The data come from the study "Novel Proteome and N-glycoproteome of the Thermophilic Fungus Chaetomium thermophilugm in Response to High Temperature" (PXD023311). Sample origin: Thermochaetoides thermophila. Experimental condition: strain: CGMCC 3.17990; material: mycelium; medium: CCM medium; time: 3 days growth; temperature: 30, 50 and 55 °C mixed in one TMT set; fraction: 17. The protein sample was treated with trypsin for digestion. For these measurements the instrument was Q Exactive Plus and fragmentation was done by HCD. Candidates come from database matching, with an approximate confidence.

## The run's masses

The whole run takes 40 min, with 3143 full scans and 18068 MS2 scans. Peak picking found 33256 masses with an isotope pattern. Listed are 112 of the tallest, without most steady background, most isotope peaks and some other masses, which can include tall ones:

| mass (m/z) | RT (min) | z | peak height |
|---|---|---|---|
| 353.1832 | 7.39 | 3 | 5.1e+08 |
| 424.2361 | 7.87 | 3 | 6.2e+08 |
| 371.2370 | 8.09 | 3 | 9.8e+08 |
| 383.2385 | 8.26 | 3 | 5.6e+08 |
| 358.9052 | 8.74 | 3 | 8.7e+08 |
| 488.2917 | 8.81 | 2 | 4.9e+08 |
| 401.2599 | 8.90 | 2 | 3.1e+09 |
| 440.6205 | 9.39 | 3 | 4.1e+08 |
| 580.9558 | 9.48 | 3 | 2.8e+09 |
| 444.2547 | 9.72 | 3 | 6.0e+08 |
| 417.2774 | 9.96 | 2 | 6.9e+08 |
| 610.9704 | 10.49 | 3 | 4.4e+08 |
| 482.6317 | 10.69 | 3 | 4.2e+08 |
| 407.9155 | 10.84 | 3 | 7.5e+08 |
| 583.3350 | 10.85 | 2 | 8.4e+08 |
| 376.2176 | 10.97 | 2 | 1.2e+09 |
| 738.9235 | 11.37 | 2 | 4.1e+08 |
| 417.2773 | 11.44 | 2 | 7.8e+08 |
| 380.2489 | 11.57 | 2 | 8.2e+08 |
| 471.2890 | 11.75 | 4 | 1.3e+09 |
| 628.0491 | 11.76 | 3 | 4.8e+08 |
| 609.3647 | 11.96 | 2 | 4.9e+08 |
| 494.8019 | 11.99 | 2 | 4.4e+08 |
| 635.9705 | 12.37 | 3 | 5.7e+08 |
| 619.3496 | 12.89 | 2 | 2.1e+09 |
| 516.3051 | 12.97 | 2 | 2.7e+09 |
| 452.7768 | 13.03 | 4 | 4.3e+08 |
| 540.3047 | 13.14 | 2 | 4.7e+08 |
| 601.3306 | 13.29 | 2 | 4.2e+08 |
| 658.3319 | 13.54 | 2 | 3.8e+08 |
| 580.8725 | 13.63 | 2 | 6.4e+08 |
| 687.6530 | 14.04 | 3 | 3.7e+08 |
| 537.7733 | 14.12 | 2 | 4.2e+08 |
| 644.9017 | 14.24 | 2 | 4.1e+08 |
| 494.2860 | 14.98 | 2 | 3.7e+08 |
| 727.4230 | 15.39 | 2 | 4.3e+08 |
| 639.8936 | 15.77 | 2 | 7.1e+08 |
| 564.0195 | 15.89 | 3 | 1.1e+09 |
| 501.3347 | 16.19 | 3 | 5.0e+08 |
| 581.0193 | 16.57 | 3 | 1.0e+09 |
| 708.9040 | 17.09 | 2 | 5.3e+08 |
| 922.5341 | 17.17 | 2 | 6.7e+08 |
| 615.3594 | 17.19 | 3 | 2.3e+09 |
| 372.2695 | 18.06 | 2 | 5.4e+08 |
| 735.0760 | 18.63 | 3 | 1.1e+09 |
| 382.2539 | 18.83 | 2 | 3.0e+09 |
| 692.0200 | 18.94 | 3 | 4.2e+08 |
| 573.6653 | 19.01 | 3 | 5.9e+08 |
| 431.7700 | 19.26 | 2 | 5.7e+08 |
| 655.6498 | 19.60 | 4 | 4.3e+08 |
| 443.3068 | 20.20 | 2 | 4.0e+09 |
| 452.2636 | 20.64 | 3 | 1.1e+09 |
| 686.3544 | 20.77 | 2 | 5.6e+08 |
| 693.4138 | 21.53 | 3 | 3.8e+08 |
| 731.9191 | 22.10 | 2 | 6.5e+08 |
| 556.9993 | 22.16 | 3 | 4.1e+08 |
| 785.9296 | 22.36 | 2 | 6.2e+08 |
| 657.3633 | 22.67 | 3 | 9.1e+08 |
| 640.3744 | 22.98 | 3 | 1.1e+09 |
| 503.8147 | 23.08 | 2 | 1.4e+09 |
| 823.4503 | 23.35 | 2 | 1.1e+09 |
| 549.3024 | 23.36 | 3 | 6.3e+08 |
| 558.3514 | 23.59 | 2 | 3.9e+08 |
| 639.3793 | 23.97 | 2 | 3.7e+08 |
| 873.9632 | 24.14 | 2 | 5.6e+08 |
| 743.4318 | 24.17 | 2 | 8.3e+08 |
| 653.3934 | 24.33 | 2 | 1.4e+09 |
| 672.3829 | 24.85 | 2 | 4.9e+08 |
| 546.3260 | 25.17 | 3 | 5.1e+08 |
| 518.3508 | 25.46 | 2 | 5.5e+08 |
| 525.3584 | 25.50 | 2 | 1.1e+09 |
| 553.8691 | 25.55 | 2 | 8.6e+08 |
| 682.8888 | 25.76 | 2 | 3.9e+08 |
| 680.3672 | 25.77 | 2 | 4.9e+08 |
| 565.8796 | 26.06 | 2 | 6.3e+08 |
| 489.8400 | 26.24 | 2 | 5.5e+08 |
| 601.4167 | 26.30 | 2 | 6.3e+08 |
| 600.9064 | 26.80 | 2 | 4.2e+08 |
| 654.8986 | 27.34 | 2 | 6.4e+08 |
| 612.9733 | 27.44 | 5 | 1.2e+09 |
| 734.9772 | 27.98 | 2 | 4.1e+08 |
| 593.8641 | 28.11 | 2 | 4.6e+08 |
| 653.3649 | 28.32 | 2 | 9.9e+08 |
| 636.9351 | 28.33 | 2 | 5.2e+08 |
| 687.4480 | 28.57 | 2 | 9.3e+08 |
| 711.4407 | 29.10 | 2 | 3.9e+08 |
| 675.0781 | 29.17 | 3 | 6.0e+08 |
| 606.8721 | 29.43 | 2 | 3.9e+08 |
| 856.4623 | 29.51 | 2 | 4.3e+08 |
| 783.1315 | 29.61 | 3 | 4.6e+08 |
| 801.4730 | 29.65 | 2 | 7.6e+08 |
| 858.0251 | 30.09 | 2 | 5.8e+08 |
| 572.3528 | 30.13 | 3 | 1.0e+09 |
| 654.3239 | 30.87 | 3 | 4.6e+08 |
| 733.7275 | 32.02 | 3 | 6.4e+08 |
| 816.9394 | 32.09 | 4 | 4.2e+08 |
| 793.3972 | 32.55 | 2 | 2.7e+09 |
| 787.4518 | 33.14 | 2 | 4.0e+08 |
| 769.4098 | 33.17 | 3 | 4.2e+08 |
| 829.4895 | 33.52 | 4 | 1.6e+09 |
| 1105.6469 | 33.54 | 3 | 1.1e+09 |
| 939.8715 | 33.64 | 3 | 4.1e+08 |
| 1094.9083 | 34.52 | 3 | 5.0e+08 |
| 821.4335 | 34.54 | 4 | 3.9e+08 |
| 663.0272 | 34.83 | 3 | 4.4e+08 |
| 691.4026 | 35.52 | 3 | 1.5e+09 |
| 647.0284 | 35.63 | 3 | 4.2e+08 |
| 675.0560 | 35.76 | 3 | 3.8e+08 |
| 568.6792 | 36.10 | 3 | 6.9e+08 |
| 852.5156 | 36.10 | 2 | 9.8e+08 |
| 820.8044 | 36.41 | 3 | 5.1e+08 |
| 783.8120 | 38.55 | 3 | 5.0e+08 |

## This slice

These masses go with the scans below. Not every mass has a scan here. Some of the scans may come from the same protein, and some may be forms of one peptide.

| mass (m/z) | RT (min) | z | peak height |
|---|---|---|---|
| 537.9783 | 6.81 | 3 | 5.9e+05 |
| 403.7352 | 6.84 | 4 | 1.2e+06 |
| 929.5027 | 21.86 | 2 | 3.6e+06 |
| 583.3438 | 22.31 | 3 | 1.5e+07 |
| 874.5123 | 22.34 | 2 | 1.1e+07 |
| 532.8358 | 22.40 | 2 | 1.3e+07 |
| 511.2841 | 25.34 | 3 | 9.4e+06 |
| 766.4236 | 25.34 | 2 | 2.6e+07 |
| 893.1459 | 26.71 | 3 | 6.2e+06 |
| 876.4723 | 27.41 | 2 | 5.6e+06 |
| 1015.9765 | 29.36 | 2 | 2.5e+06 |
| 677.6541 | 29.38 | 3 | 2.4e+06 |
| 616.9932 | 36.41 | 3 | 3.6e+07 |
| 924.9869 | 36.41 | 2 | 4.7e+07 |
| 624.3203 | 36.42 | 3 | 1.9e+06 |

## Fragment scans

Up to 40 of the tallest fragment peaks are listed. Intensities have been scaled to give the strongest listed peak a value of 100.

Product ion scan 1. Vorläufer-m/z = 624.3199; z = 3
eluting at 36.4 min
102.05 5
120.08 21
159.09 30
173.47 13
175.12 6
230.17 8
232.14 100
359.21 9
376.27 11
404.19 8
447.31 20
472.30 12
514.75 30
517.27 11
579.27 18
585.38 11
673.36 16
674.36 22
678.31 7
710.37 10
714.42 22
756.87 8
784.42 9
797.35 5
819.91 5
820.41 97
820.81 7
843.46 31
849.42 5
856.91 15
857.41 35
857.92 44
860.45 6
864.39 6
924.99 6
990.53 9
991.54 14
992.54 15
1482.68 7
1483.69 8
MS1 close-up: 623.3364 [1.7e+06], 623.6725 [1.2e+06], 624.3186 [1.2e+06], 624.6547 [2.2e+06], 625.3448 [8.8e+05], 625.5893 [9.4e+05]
Peptide candidates: none found

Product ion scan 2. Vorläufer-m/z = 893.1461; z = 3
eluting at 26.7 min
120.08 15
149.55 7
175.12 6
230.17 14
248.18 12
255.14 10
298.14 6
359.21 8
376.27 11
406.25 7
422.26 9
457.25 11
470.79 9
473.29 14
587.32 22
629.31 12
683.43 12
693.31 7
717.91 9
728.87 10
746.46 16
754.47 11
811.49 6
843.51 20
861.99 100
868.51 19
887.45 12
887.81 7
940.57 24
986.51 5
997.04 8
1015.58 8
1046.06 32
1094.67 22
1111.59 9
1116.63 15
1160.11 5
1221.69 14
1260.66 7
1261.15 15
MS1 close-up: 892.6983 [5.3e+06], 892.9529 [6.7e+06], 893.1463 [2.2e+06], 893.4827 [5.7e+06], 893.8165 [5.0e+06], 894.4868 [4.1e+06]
Peptide candidates:
* (+229.16)-ELDGWGVQEGRPVLLNVEGQPR (fairly high)
Protein: Mmc1 C-terminal domain-containing protein (CTHT_0065250, G0SG69, Chaetomium thermophilum)
Interpreted peaks:
y(1) 175.12
y(4) 457.25
y(11) 1221.69
y(13)^2 717.91
y(19)^2 1046.06
y(21)^2 1160.11
b(1) 359.21
b(3) 587.32
b(6) 887.45
b(7) 986.51
b(11)^2 728.87
b(16)^2 997.04
y(2)-NH3 255.14
tag ion 230.17

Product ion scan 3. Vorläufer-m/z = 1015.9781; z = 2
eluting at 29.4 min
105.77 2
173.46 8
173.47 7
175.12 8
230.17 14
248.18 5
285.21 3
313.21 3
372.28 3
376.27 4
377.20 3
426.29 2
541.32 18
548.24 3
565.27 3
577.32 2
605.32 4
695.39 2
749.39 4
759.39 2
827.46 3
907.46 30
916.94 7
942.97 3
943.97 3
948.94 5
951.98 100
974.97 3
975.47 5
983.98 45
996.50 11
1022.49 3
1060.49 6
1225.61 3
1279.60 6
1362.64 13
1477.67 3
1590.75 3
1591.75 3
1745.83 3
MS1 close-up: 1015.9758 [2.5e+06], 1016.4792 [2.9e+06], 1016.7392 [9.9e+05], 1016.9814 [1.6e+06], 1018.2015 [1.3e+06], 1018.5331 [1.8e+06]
Peptide candidates:
* (+229.16)-M(+15.99)LDM(+15.99)AWDGTAIFGGER (high)
Protein: Redoxin domain-containing protein (CTHT_0017520, G0S2K2, Chaetomium thermophilum)
Interpreted peaks:
y(1) 175.12
y(5) 565.27
y(7) 749.39
y(9) 907.46
y(10) 1022.49
y(12) 1279.60
b(1) 377.20
b(3) 605.32
y(5)-NH3 548.24
y(13)-CH4SO 1362.64
y(14)-CH4SO 1477.67
y(15)-CH4SO 1590.75
b(2)-CH4SO 426.29
b(3)-CH4SO 541.32
b(5)-CH4SO 759.39
b(7)-CH4SO 1060.49
a(3) 577.32
precursor-CH4SO^2 983.98
tag ion 230.17
y(15)-CH4SO M+1 1591.75

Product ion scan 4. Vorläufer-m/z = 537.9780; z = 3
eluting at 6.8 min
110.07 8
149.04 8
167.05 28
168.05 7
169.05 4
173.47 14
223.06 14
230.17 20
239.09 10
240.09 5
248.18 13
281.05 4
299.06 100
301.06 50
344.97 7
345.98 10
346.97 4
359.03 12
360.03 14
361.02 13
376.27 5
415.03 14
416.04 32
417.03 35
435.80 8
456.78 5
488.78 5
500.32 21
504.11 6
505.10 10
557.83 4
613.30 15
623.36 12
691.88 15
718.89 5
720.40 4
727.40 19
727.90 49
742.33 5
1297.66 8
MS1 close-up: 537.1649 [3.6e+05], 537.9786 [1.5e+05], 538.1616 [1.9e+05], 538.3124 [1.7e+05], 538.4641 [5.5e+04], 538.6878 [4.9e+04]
Peptide candidates:
* (+229.16)-HMDEHK(+229.16)K(+229.16) (fairly high)
Protein: Ubiquitin conjugating enzyme-like protein (CTHT_0041730, G0SAC0, Chaetomium thermophilum)
Interpreted peaks:
y(1) 376.27
y(3)^2 435.80
y(4)^2 500.32
y(5)^2 557.83
y(6)^2 623.36
b(3) 613.30
b(4) 742.33
imm H 110.07
tag ion 230.17

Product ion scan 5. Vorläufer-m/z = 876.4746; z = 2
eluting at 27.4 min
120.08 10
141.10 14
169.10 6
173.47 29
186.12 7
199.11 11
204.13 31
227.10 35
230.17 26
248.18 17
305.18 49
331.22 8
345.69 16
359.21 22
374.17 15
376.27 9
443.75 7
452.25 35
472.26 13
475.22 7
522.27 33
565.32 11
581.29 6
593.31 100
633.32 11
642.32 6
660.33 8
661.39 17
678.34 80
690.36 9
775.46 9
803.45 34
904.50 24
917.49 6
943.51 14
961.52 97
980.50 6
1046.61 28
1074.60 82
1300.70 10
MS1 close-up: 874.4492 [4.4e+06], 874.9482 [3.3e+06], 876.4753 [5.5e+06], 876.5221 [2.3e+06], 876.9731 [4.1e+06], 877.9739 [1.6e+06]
Peptide candidates: none found

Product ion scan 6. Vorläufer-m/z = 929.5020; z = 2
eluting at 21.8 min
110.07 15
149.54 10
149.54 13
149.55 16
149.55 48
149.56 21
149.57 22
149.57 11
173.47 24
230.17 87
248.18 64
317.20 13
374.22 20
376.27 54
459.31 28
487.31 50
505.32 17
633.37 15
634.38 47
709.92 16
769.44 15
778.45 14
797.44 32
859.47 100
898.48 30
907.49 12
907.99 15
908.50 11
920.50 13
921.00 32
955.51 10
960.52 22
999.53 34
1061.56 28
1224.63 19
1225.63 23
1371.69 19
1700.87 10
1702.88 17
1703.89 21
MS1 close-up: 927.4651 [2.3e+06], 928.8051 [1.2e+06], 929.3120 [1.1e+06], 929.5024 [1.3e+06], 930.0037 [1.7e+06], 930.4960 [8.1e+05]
Peptide candidates:
* (+229.16)-SGIFYTTPEQEK(+229.16) (high)
Protein: peptide-methionine (S)-S-oxide reductase (CTHT_0074160, G0SI17, Chaetomium thermophilum)
Interpreted peaks:
y(1) 376.27
y(2) 505.32
y(3) 633.37
y(5) 859.47
y(6) 960.52
y(7) 1061.56
y(8) 1224.63
y(9) 1371.69
b(1) 317.20
b(2) 374.22
b(3) 487.31
b(4) 634.38
b(5) 797.44
b(6) 898.48
b(7) 999.53
b(9) 1225.63
a(3) 459.31
a(5) 769.44
precursor-H2O^2 920.50
precursor-NH3^2 921.00
tag ion 230.17

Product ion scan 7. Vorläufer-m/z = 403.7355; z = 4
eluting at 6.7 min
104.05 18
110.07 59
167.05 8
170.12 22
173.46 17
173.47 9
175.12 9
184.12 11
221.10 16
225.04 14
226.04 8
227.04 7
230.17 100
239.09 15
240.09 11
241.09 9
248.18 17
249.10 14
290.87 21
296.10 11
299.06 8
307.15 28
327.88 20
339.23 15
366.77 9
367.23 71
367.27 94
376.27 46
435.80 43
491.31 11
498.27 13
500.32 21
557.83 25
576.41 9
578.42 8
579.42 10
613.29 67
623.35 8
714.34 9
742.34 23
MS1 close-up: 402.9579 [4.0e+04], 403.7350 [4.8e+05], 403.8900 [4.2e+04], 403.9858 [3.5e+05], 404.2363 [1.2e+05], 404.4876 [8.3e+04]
The same neutral mass as scan 4, in a different charge state and at about the same time. Recurring here: scan 4's b(3), b(4), y(1), y(3)^2, y(4)^2, y(5)^2 and y(6)^2.
Peptide candidates:
* (+229.16)-HMDEHK(+229.16)K(+229.16) (high)
Protein: Ubiquitin conjugating enzyme-like protein (CTHT_0041730, G0SAC0, Chaetomium thermophilum)
Interpreted peaks:
y(1) 376.27
y(2)^2 367.27
y(3)^2 435.80
y(3)^3 290.87
y(4)^2 500.32
y(5)^2 557.83
y(6)^2 623.35
b(1) 367.23
b(1)^2 184.12
b(2) 498.27
b(3) 613.29
b(3)^2 307.15
b(4) 742.34
y(4)-H2O^2 491.31
a(1) 339.23
a(4) 714.34
imm M 104.05
imm H 110.07
tag ion 230.17

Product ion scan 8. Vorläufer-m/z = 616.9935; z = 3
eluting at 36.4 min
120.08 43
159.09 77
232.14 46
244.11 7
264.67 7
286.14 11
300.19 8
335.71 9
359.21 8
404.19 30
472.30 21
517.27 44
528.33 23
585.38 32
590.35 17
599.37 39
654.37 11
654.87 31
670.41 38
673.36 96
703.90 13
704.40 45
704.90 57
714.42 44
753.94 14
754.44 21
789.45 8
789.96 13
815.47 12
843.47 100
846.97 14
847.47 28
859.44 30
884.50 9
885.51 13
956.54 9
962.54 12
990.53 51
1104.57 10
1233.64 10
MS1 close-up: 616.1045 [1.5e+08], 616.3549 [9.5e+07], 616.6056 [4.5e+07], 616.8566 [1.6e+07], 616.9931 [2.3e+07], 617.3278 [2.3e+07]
Peptide candidates:
* (+229.16)-ELIEEFWGVIGDGR (high)
Protein: Inositol-1-monophosphatase (CTHT_0038440, G0S8K8, Chaetomium thermophilum)
Interpreted peaks:
y(2) 232.14
y(4) 404.19
y(5) 517.27
y(7) 673.36
y(8) 859.44
b(1) 359.21
b(2) 472.30
b(3) 585.38
b(4) 714.42
b(5) 843.47
b(6) 990.53
b(8) 1233.64
a(5) 815.47
a(6) 962.54
internal WG 244.11
internal IGD 286.14
imm F 120.08
imm W 159.09

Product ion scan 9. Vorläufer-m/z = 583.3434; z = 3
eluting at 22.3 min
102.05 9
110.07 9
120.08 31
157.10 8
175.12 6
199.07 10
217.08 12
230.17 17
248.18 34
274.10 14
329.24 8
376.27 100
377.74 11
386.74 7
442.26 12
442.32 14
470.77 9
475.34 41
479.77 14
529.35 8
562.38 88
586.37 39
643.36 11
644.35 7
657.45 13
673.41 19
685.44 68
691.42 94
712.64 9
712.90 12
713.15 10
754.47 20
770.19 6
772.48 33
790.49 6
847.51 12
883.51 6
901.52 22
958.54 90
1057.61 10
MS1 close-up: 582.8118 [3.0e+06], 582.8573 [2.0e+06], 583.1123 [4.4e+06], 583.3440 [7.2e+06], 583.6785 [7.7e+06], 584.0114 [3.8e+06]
Peptide candidates:
* (+229.16)-VISGVSEGVESVK(+229.16) (high)
Protein: Pirin-like protein (CTHT_0004730, G0RXY5, Chaetomium thermophilum)
Interpreted peaks:
y(1) 376.27
y(2) 475.34
y(3) 562.38
y(4) 691.42
y(5) 790.49
y(6) 847.51
b(1) 329.24
b(2) 442.32
b(3) 529.35
b(4) 586.37
b(5) 685.44
b(6) 772.48
b(7) 901.52
b(8) 958.54
b(9) 1057.61
y(4)-H2O 673.41
y(5)-H2O^2 386.74
y(7)-H2O^2 479.77
b(6)-H2O 754.47
b(7)-H2O 883.51
a(5) 657.45
internal GV 157.10
internal SE-H2O 199.07
internal SE 217.08
internal SEG 274.10
imm E 102.05
tag ion 230.17

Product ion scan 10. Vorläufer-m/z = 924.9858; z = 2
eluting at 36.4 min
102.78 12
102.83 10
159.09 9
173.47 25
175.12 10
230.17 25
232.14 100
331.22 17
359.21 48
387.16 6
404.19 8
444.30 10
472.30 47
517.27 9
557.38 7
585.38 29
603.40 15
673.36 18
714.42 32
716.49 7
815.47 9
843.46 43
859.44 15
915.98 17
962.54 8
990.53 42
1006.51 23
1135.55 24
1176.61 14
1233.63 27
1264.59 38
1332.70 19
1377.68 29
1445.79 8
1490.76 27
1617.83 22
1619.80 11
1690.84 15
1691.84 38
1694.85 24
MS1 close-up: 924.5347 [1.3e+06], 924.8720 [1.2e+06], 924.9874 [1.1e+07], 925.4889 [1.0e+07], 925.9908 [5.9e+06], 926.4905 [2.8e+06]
The same neutral mass as scan 8, in a different charge state and at about the same time. Recurring here: scan 8's b(5), b(6), b(8), y(2), y(4), y(5), y(7) and y(8).
Peptide candidates:
* (+229.16)-ELIEEFWGVIGDGR (high)
Protein: Inositol-1-monophosphatase (CTHT_0038440, G0S8K8, Chaetomium thermophilum)
Interpreted peaks:
y(1) 175.12
y(2) 232.14
y(4) 404.19
y(5) 517.27
y(7) 673.36
y(8) 859.44
y(9) 1006.51
y(10) 1135.55
y(11) 1264.59
y(12) 1377.68
y(13) 1490.76
b(1) 359.21
b(2) 472.30
b(3) 585.38
b(4) 714.42
b(5) 843.46
b(6) 990.53
b(7) 1176.61
b(8) 1233.63
b(9) 1332.70
b(10) 1445.79
b(12) 1617.83
y(4)-NH3 387.16
a(1) 331.22
a(2) 444.30
a(3) 557.38
a(5) 815.47
a(6) 962.54
precursor-H2O^2 915.98
imm W 159.09
tag ion 230.17

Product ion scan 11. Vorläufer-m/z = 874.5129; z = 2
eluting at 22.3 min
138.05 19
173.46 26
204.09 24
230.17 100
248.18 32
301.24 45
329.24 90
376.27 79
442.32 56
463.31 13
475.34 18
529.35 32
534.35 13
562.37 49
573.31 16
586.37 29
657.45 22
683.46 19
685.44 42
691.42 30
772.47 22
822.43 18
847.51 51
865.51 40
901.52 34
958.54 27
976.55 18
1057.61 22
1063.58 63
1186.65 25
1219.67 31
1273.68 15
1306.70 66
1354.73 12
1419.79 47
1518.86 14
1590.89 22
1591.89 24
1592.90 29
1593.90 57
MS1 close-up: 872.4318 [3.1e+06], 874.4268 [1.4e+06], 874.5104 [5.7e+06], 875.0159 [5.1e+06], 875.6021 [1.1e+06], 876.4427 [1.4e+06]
Same neutral mass as scan 9, in a different charge state and at about the same time. Shared peaks include that scan's b(7), b(8), b(9), y(1), y(2), y(3), y(4) and y(6).
Peptide candidates:
* (+229.16)-VISGVSEGVESVK(+229.16) (high)
Protein: Pirin-like protein (CTHT_0004730, G0RXY5, Chaetomium thermophilum)
Interpreted peaks:
y(1) 376.27
y(2) 475.34
y(3) 562.37
y(4) 691.42
y(6) 847.51
y(7) 976.55
y(8) 1063.58
y(10) 1219.67
y(11) 1306.70
y(12) 1419.79
b(1) 329.24
b(2) 442.32
b(3) 529.35
b(4) 586.37
b(5) 685.44
b(6) 772.47
b(7) 901.52
b(8) 958.54
b(9) 1057.61
b(10) 1186.65
b(11) 1273.68
b(12)-H2O 1354.73
a(1) 301.24
a(5) 657.45
precursor-H2O^2 865.51
tag ion 230.17

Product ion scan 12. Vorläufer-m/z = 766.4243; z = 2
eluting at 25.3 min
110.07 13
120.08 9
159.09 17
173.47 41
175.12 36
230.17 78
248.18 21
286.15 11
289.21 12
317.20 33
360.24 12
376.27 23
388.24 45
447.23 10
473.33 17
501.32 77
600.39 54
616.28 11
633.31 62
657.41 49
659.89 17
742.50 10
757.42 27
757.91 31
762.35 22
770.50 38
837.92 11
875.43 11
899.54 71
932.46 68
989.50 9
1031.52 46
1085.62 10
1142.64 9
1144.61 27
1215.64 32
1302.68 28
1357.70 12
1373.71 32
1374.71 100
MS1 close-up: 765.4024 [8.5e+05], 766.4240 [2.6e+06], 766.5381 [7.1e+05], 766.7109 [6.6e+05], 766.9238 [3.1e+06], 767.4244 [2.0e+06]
Peptide candidates:
* (+229.16)-SALVGIEWGSQR (high)
Protein: Inositol-1-monophosphatase (CTHT_0038440, G0S8K8, Chaetomium thermophilum)
Interpreted peaks:
y(1) 175.12
y(4) 447.23
y(5) 633.31
y(6) 762.35
y(7) 875.43
y(8) 932.46
y(9) 1031.52
y(10) 1144.61
y(11) 1215.64
b(1) 317.20
b(2) 388.24
b(3) 501.32
b(4) 600.39
b(5) 657.41
b(6) 770.50
b(7) 899.54
b(8) 1085.62
b(9) 1142.64
y(2)-NH3 286.15
y(5)-NH3 616.28
a(1) 289.21
a(2) 360.24
a(3) 473.33
a(6) 742.50
precursor-H2O^2 757.42
precursor-NH3^2 757.91
imm W 159.09
tag ion 230.17

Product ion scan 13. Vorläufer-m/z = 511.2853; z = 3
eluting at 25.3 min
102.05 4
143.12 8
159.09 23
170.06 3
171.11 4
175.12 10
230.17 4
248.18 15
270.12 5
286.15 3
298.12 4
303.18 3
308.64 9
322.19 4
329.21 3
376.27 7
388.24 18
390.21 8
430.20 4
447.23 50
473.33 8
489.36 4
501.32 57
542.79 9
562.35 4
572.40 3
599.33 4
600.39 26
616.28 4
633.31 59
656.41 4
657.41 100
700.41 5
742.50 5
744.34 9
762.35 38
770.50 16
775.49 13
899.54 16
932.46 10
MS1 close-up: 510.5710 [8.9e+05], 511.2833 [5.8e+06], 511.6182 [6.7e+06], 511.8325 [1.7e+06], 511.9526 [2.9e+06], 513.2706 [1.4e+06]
Same neutral mass as scan 12, in a different charge state and at about the same time. Shared peaks include scan 12's b(5), b(6), b(7), y(1), y(4), y(5), y(6) and y(8).
Peptide candidates:
* (+229.16)-SALVGIEWGSQR (high)
Protein: Inositol-1-monophosphatase (CTHT_0038440, G0S8K8, Chaetomium thermophilum)
Interpreted peaks:
y(1) 175.12
y(2) 303.18
y(3) 390.21
y(4) 447.23
y(5) 633.31
y(6) 762.35
y(8) 932.46
b(2) 388.24
b(3) 501.32
b(4) 600.39
b(5) 657.41
b(6) 770.50
b(7) 899.54
y(2)-NH3 286.15
y(4)-NH3 430.20
y(5)-NH3 616.28
y(5)-NH3^2 308.64
y(6)-H2O 744.34
a(3) 473.33
a(4) 572.40
a(6) 742.50
internal GI-CO 143.12
internal GI 171.11
imm E 102.05
imm W 159.09
tag ion 230.17

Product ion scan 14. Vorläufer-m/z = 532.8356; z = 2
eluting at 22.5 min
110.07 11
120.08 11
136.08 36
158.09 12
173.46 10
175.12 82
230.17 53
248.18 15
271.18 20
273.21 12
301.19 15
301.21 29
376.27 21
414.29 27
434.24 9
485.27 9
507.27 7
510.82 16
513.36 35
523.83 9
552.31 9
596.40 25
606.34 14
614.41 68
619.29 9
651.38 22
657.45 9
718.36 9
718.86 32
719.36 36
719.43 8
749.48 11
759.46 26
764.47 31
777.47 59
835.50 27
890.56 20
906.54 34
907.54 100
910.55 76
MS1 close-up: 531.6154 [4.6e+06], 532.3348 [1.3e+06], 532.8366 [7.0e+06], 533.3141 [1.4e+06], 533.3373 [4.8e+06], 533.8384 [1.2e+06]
Peptide candidates:
* (+229.16)-AIVTYLR (high)
Protein: Carbamoyl phosphate synthase arginine-specific small chain (CTHT_0034460, G0S6C8, Chaetomium thermophilum)
Interpreted peaks:
y(1) 175.12
y(4) 552.31
y(5) 651.38
y(6) 764.47
b(1) 301.21
b(2) 414.29
b(3) 513.36
b(4) 614.41
b(5) 777.47
b(6) 890.56
y(1)-NH3 158.09
y(2)-NH3 271.18
y(3)-NH3 434.24
b(4)-H2O 596.40
b(5)-H2O 759.46
a(1) 273.21
a(5) 749.48
precursor-H2O^2 523.83
imm Y 136.08
tag ion 230.17

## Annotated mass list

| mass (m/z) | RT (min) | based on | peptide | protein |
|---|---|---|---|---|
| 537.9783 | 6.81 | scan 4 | (+229.16)-HMDEHK(+229.16)K(+229.16) | Ubiquitin conjugating enzyme-like protein (G0SAC0) |
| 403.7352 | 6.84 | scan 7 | (+229.16)-HMDEHK(+229.16)K(+229.16) | Ubiquitin conjugating enzyme-like protein (G0SAC0) |
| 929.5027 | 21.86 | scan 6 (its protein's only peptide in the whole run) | (+229.16)-SGIFYTTPEQEK(+229.16) | peptide-methionine (S)-S-oxide reductase (G0SI17) (rests on one peptide) |
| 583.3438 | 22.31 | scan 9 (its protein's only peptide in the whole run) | (+229.16)-VISGVSEGVESVK(+229.16) | Pirin-like protein (G0RXY5) (rests on one peptide) |
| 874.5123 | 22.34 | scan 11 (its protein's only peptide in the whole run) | (+229.16)-VISGVSEGVESVK(+229.16) | Pirin-like protein (G0RXY5) (rests on one peptide) |
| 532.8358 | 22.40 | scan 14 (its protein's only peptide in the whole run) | (+229.16)-AIVTYLR | Carbamoyl phosphate synthase arginine-specific small chain (G0S6C8) (rests on one peptide) |
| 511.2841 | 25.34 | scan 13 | (+229.16)-SALVGIEWGSQR | Inositol-1-monophosphatase (G0S8K8) |
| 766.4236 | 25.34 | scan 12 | (+229.16)-SALVGIEWGSQR | Inositol-1-monophosphatase (G0S8K8) |
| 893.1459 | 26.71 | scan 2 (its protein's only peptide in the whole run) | (+229.16)-ELDGWGVQEGRPVLLNVEGQPR | Mmc1 C-terminal domain-containing protein (G0SG69) (rests on one peptide) |
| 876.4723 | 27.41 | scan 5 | no label | - |
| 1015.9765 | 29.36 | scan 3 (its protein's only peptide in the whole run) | (+229.16)-M(+15.99)LDM(+15.99)AWDGTAIFGGER | Redoxin domain-containing protein (G0S2K2) (rests on one peptide) |
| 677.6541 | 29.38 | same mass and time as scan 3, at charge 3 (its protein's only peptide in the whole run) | (+229.16)-M(+15.99)LDM(+15.99)AWDGTAIFGGER | Redoxin domain-containing protein (G0S2K2) (rests on one peptide) |
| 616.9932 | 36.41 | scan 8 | (+229.16)-ELIEEFWGVIGDGR | Inositol-1-monophosphatase (G0S8K8) |
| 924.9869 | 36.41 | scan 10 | (+229.16)-ELIEEFWGVIGDGR | Inositol-1-monophosphatase (G0S8K8) |
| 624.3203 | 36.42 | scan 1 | no label | - |

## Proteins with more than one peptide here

- Scans 8, 10, 12 and 13: 2 peptides of Inositol-1-monophosphatase (CTHT_0038440, G0S8K8, Chaetomium thermophilum). These scans cover residues 171-182 and 285-298 of its 303 residues.